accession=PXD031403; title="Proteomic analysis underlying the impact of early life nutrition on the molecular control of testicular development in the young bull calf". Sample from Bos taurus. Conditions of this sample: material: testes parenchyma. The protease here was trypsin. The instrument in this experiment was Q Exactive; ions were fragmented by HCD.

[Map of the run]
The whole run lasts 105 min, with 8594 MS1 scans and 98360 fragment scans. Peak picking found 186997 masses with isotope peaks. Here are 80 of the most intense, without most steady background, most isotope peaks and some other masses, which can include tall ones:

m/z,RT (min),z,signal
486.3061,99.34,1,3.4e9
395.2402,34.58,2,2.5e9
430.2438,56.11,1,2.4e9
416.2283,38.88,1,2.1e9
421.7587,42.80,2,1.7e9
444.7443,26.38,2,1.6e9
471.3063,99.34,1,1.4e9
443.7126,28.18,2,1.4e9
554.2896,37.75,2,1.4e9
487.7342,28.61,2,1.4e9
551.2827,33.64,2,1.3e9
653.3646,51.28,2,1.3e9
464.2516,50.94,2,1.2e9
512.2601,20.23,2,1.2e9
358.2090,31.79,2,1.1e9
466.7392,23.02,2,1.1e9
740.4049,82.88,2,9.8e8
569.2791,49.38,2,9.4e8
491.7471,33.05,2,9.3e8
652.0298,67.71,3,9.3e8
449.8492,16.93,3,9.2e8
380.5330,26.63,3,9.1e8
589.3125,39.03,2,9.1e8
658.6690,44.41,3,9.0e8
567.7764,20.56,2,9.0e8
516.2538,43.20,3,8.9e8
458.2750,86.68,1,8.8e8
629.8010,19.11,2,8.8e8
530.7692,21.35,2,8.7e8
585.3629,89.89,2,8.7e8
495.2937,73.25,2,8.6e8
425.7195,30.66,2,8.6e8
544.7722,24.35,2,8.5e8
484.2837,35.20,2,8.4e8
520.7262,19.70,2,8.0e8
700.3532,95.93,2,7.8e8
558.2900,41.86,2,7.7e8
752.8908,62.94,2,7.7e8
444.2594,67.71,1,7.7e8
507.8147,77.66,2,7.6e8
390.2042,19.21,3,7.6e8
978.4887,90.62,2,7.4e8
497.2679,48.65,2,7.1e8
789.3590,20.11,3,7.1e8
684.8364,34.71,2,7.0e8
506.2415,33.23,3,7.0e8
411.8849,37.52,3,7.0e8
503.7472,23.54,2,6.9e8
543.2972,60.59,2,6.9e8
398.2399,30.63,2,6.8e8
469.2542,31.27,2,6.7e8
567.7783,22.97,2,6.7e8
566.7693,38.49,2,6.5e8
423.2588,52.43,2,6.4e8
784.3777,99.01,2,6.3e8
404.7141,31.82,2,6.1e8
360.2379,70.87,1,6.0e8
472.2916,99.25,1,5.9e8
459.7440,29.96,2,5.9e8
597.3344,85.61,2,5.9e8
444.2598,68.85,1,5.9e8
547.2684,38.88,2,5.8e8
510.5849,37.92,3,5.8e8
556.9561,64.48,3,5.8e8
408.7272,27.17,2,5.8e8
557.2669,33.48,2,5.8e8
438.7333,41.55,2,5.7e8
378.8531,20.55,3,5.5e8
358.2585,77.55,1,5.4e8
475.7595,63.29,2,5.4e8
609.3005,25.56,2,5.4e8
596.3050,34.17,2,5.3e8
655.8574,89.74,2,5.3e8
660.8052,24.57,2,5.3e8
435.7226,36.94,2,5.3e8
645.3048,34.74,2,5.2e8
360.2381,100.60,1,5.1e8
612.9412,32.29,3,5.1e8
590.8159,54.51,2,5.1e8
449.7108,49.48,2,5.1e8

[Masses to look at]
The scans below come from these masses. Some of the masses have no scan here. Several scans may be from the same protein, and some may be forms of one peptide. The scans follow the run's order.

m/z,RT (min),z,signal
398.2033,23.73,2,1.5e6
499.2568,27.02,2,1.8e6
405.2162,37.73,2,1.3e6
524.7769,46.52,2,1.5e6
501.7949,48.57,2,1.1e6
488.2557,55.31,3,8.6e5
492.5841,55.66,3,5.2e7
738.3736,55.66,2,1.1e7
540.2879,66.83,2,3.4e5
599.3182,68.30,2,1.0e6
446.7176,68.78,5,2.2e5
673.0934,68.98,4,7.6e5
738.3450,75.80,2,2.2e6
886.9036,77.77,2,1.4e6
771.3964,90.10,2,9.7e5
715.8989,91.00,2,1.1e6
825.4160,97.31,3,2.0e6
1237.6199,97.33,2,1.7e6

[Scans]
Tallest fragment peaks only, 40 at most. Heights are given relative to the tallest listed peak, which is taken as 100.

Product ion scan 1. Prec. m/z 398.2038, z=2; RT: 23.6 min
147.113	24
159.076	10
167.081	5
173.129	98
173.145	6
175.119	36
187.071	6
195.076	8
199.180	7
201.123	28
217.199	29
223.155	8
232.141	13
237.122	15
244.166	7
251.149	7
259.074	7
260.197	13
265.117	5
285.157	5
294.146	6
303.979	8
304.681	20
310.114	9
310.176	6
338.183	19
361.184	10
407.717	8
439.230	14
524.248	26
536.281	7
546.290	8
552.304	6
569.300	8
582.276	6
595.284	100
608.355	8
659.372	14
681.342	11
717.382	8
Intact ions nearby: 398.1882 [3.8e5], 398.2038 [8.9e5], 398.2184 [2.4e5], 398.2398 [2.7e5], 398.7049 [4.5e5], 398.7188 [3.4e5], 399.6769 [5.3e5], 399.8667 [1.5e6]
Ranked matches:
1. SLAYEGR | 0.98
From: Quinone oxidoreductase-like protein 2 (A6QQF5)
Fragment annotation: [(175.119, "y1"), (232.141, "y2"), (361.184, "y3"), (524.248, "y4"), (595.284, "y5"), (201.123, "b2"), (173.129, "a2"), (244.166, "a3"), (159.076, "int EG-CO"), (187.071, "int EG")]

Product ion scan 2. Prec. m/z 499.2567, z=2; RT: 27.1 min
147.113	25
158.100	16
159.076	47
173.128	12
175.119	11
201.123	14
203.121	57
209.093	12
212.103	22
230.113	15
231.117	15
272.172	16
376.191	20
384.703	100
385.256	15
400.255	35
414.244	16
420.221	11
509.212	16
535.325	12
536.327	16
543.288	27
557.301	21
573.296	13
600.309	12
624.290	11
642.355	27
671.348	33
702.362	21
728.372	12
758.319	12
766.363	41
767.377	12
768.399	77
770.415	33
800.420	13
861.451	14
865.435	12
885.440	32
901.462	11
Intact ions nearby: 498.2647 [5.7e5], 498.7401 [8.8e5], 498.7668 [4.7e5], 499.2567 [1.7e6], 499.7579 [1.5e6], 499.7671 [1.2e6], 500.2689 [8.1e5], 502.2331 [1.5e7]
Ranked matches:
1. TGAPNGDLPR | 0.99
From: Proteasome subunit beta type-9 (PSMB9, Q3SZC2)
Fragment annotation: [(175.119, "y1"), (272.172, "y2"), (385.256, "y3"), (557.301, "y5"), (671.348, "y6"), (768.399, "y7"), (384.703, "y7 2+"), (420.221, "y8 2+"), (159.076, "b2"), (230.113, "b3"), (376.191, "y7-NH3 2+"), (212.103, "b3-H2O")]

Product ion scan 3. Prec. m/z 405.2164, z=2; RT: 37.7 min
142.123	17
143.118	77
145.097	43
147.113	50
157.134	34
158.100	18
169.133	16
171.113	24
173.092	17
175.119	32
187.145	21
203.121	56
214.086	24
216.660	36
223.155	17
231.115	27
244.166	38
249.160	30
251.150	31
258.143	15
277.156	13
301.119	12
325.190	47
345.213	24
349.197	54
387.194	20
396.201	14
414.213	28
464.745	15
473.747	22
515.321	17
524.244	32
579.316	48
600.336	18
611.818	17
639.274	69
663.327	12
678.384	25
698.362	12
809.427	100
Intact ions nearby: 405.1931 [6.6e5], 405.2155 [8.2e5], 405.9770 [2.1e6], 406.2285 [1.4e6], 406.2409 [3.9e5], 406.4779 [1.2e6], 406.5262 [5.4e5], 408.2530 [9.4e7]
Ranked matches:
1. MVMTSIK | 0.95
From: Isoleucine--tRNA ligase, cytoplasmic (IARS1, A0AAA9TK25)
Fragment annotation: [(147.113, "y1"), (579.316, "y5"), (678.384, "y6"), (231.115, "b2"), (663.327, "b6"), (203.121, "a2"), (809.427, "prec")]

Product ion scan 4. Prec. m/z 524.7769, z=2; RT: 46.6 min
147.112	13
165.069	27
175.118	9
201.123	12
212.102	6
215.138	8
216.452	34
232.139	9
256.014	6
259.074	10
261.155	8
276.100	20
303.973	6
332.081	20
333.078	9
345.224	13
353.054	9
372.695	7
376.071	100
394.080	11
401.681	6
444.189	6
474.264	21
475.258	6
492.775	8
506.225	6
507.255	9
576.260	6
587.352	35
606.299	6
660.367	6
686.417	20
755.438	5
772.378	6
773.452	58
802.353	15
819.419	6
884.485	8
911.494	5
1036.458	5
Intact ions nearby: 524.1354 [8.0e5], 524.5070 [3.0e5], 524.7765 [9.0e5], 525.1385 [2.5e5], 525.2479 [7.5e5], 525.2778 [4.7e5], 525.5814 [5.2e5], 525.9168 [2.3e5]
Ranked matches:
1. M(ox)QSVIELGR | 0.99
From: Isoleucine--tRNA ligase, cytoplasmic (IARS1, A0AAA9TK25)
Fragment annotation: [(175.118, "y1"), (232.139, "y2"), (345.224, "y3"), (474.264, "y4"), (587.352, "y5"), (686.417, "y6"), (773.452, "y7"), (276.100, "b2"), (755.438, "y7-H2O"), (884.485, "y8-NH3"), (212.102, "b2-CH4SO"), (259.074, "b2-NH3"), (444.189, "b4-H2O"), (492.775, "prec-CH4SO 2+")]
Probable co-eluting peptide: LTWHAYPEDAENK, charge 3, m/z 525.25; its peaks: y1 147.112, b2 215.138, y2 261.155, y5 576.260, b6 772.378, y7 802.353, y9 1036.458

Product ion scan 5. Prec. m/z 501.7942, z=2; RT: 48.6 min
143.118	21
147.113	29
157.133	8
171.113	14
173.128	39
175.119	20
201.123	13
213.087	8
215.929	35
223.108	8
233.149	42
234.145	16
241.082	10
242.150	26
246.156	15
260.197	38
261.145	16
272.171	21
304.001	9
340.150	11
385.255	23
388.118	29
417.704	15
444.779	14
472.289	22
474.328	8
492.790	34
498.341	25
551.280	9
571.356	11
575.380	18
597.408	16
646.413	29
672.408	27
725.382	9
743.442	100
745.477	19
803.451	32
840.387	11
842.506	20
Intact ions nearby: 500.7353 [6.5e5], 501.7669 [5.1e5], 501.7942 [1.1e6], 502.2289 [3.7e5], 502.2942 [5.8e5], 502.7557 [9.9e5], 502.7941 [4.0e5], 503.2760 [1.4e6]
Ranked matches:
1. QEVATTLLK | 0.99
From: Ras GTPase-activating protein 4B (RASA4B, A0A3Q1MDD9)
Fragment annotation: [(147.113, "y1"), (260.197, "y2"), (474.328, "y4"), (575.380, "y5"), (646.413, "y6"), (745.477, "y7"), (241.082, "b2-NH3"), (340.150, "b3-NH3"), (725.382, "b7-H2O"), (492.790, "prec-H2O 2+")]

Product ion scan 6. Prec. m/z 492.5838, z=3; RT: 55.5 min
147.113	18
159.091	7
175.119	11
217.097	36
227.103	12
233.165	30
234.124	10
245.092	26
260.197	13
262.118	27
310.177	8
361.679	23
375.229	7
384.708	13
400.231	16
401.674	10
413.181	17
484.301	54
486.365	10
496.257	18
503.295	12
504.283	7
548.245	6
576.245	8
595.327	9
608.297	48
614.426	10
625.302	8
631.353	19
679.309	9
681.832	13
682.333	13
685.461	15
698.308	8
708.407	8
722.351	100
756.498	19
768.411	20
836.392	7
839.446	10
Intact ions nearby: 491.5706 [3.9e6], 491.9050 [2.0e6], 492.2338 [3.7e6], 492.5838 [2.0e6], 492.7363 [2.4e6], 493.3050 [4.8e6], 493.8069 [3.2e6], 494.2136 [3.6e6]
Ranked matches:
1. LFGGDFAHQASVAR | 0.99
From: Tripeptidyl-peptidase 1 (TPP1, Q0V8B6)
Fragment annotation: [(175.119, "y1"), (503.295, "y5"), (631.353, "y6"), (768.411, "y7"), (384.708, "y7 2+"), (839.446, "y8"), (608.297, "y12 2+"), (681.832, "y13 2+"), (233.165, "a2"), (682.333, "y13 2+ 13C")]
Probable co-eluting peptide: FNPEWYK, charge 2, m/z 492.23; its peaks: y1 147.113, b2 262.118, y2 310.177, y3 496.257, y4 625.302, y5 722.351, y6 836.392

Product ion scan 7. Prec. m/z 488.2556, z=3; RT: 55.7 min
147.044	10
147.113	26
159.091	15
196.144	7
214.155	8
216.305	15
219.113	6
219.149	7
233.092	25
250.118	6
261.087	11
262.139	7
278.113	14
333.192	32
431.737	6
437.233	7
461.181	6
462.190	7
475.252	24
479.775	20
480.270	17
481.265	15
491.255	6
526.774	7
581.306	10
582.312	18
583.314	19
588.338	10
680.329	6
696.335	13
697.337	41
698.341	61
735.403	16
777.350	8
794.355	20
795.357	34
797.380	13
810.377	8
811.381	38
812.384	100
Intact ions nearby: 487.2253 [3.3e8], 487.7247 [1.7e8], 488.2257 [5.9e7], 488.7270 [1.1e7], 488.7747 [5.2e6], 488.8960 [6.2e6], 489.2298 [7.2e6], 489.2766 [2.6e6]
Ranked matches: no peptide assigned

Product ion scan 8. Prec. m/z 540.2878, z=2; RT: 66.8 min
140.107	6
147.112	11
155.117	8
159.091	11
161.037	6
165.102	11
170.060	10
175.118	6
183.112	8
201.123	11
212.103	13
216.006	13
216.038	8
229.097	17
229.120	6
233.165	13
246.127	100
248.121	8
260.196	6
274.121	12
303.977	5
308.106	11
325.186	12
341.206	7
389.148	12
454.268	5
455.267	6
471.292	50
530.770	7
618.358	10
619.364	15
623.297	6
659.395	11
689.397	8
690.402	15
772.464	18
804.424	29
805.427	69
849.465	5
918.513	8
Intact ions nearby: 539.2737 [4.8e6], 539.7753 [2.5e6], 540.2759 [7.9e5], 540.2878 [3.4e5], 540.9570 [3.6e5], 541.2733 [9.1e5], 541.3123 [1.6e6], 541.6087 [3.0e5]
Ranked matches:
1. FC(cam)INSVALR | 0.90
From: Peptide-methionine (R)-S-oxide reductase (MSRB2, F1MGJ1)
Fragment annotation: [(175.118, "y1"), (659.395, "y6"), (772.464, "y7"), (308.106, "b2")]

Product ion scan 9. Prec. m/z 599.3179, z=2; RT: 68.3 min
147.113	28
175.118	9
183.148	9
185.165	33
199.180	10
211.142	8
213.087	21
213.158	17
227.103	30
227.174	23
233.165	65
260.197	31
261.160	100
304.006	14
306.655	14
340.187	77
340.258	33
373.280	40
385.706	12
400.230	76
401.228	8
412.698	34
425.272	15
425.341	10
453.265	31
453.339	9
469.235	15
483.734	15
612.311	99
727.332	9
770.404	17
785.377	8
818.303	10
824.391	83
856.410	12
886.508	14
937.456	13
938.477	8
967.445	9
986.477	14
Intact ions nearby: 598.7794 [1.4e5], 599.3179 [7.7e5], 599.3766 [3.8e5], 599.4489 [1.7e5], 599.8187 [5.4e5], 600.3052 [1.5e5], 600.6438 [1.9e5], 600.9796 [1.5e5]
Ranked matches:
1. LFLPDPDPQR | 0.99
From: C11H9ORF142 protein (PAXX, A6QQL6)
Fragment annotation: [(175.118, "y1"), (400.230, "y3"), (612.311, "y5"), (306.655, "y5 2+"), (727.332, "y6"), (824.391, "y7"), (412.698, "y7 2+"), (937.456, "y8"), (469.235, "y8 2+"), (261.160, "b2"), (233.165, "a2"), (183.148, "int LP-CO"), (211.142, "int LP"), (213.087, "int PD")]

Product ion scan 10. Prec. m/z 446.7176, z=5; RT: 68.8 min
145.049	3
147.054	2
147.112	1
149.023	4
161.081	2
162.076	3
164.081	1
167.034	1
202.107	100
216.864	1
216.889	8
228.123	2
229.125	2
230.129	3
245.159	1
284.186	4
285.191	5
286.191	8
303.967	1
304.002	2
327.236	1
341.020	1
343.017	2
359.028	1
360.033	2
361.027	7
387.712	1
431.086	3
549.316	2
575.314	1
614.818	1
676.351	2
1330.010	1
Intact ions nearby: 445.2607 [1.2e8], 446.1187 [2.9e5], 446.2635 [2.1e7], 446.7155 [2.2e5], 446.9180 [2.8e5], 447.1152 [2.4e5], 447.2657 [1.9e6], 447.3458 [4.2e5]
Ranked matches: not identified

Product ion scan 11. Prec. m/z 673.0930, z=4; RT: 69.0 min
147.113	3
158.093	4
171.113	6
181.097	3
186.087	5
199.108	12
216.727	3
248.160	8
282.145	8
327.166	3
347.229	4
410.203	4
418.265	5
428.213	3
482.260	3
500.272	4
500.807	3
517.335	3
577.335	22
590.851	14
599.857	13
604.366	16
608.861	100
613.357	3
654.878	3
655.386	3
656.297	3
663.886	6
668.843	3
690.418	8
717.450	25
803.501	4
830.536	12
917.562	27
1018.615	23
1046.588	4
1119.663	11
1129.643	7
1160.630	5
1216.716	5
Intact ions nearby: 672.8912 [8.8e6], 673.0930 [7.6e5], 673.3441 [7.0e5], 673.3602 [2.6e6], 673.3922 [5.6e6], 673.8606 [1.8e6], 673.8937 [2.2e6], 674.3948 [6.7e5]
Ranked matches:
1. QAELLLSGAEFHHYVGGPAETHAVR | 0.40
2. something else | 0.60
From: Tripeptidyl-peptidase 1 (TPP1, Q0V8B6), if the peptide is right
Fragment annotation: [(158.093, "y1-NH3"), (668.843, "prec-NH3 4+")]
Probable co-eluting peptide: GAPTTSLISVAVTK, charge 2, m/z 672.89; its peaks: y1 147.113, y2 248.160, b4 327.166, y3 347.229, y4 418.265, b5 428.213, y5 517.335, y6 604.366, y7 717.450, y8 830.536, y9 917.562, y10 1018.615, y11 1119.663, y12 1216.716

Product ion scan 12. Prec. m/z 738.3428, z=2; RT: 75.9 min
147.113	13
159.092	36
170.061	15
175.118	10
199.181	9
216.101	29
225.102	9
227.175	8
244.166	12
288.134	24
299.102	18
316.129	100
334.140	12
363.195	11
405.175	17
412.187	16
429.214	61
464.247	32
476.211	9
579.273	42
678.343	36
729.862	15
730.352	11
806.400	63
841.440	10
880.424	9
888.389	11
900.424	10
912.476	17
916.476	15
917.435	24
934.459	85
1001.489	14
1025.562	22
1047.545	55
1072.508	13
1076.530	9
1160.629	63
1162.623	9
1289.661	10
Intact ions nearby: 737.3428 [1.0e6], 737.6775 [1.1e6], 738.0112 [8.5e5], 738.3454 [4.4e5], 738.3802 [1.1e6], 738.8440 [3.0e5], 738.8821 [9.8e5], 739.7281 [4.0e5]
Ranked matches: no confident match
Several fragments fit a peptide of similar m/z: WELLQQVDTSTR, charge 2, m/z 738.38; its peaks: y1 175.118, b2 316.129, b3 429.214, y4 464.247, y5 579.273, y6 678.343, y7 806.400, y8 934.459, y9 1047.545, y10 1160.629, y11 1289.661

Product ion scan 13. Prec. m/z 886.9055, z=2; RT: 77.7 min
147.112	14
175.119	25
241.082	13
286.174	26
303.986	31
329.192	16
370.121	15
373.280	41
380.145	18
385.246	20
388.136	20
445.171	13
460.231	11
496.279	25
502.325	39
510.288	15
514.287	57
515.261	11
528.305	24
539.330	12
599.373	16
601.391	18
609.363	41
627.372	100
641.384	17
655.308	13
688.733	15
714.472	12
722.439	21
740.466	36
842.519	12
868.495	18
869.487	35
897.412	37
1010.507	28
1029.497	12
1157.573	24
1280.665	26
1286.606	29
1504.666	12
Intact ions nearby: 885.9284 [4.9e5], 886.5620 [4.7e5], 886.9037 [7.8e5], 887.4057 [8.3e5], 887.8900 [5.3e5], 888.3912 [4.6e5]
Ranked matches:
1. EEEVEFLYNENMVK | 0.90
From: Isoleucine--tRNA ligase, cytoplasmic (IARS1, A0AAA9TK25)
Fragment annotation: [(147.112, "y1"), (897.412, "y7"), (1010.507, "y8"), (1157.573, "y9"), (1286.606, "y10"), (388.136, "b3"), (241.082, "b2-H2O"), (370.121, "b3-H2O")]

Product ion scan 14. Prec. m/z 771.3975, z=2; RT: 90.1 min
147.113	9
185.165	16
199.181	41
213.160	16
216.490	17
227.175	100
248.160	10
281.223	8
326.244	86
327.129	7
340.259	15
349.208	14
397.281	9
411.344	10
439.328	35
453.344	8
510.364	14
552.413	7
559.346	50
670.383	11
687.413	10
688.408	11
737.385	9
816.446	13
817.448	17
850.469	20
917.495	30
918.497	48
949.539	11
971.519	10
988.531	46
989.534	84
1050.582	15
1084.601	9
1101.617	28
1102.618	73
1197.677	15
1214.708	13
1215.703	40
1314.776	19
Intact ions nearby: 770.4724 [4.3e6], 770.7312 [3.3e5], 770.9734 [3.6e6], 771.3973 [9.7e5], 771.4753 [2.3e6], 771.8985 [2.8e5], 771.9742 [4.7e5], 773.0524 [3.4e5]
Ranked matches:
1. ESGAFTVLVDNYVK | 0.90
From: Isoleucine--tRNA ligase, cytoplasmic (IARS1, A0AAA9TK25)
Fragment annotation: [(147.113, "y1"), (737.385, "y6"), (850.469, "y7"), (949.539, "y8"), (1050.582, "y9"), (327.129, "b4-H2O")]
Probable co-eluting peptide: LLVILATEQPLTTK, charge 2, m/z 770.47; its peaks: b2 227.175, y2 248.160, b3 326.244, y3 349.208, b4 439.328, b5 552.413, y5 559.346, y7 816.446, y8 917.495, y9 988.531, y10 1101.617, y11 1214.708

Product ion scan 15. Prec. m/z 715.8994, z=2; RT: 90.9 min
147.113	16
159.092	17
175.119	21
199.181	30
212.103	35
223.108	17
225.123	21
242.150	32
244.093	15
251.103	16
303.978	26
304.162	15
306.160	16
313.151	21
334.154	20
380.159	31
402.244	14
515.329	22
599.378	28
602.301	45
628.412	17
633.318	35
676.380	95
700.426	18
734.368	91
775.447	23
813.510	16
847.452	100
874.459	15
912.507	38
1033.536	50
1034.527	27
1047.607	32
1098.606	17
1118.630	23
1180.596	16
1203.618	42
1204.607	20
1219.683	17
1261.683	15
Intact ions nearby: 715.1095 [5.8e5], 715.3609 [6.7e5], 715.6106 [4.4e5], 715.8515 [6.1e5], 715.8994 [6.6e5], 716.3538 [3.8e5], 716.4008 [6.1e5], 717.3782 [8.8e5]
Ranked matches:
1. PNTASFLTPLEIK | 0.99
From: CD2 associated protein (CD2AP, A0A3Q1ME19)
Fragment annotation: [(147.113, "y1"), (599.378, "y5"), (700.426, "y6"), (813.510, "y7"), (1047.607, "y9"), (1118.630, "y10"), (1219.683, "y11"), (212.103, "b2"), (313.151, "b3")]

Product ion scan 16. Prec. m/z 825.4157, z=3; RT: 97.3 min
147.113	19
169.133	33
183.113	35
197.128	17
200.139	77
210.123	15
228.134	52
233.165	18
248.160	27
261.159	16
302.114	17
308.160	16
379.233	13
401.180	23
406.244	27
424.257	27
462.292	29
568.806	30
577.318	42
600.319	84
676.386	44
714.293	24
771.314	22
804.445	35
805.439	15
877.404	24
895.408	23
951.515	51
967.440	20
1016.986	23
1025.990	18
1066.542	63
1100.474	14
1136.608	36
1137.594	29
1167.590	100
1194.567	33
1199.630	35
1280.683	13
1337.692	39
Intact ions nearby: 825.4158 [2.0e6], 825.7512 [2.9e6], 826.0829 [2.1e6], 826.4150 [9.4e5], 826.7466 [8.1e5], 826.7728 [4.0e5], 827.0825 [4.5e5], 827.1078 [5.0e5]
Ranked matches:
1. QVPVPDDGSLEGLTDFQVDTLTK | 0.99
From: Tapasin-related protein (TAPBPL, F1N3G5)
Fragment annotation: [(147.113, "y1"), (248.160, "y2"), (462.292, "y4"), (577.318, "y5"), (676.386, "y6"), (804.445, "y7"), (951.515, "y8"), (1066.542, "y9"), (1167.590, "y10"), (1280.683, "y11"), (1337.692, "y12"), (1025.990, "y19 2+"), (228.134, "b2"), (424.257, "b4"), (895.408, "b9"), (1194.567, "b12"), (1016.986, "y19-H2O 2+"), (210.123, "b2-H2O"), (308.160, "b3-NH3"), (406.244, "b4-H2O"), (877.404, "b9-H2O"), (200.139, "a2"), (169.133, "int VP-CO"), (197.128, "int VP")]

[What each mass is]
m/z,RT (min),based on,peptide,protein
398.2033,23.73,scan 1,SLAYEGR,Quinone oxidoreductase-like protein 2 (A6QQF5)
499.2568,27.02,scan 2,TGAPNGDLPR,PSMB9
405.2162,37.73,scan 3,MVMTSIK,IARS1
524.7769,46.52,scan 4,M(ox)QSVIELGR,IARS1
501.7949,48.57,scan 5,QEVATTLLK,RASA4B
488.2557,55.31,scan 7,unknown,-
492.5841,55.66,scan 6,LFGGDFAHQASVAR,TPP1
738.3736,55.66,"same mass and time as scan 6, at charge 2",LFGGDFAHQASVAR,TPP1
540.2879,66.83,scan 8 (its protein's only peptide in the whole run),FC(cam)INSVALR,MSRB2 (rests on one peptide)
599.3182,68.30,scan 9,LFLPDPDPQR,PAXX
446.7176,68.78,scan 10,unknown,-
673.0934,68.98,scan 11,QAELLLSGAEFHHYVGGPAETHAVR (only a guess),"TPP1, if the peptide is right"
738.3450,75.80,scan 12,unknown,-
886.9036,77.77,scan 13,EEEVEFLYNENMVK,IARS1
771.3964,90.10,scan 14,ESGAFTVLVDNYVK,IARS1
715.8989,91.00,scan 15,PNTASFLTPLEIK,CD2AP
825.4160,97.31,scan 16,QVPVPDDGSLEGLTDFQVDTLTK,TAPBPL
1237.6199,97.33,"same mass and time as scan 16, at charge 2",QVPVPDDGSLEGLTDFQVDTLTK,TAPBPL

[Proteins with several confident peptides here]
- Scans 3, 4, 13 and 14: 4 peptides of Isoleucine--tRNA ligase, cytoplasmic (IARS1, A0AAA9TK25). These scans cover residues 317-330, 689-702, 841-849 and 927-933 of its 1278 residues.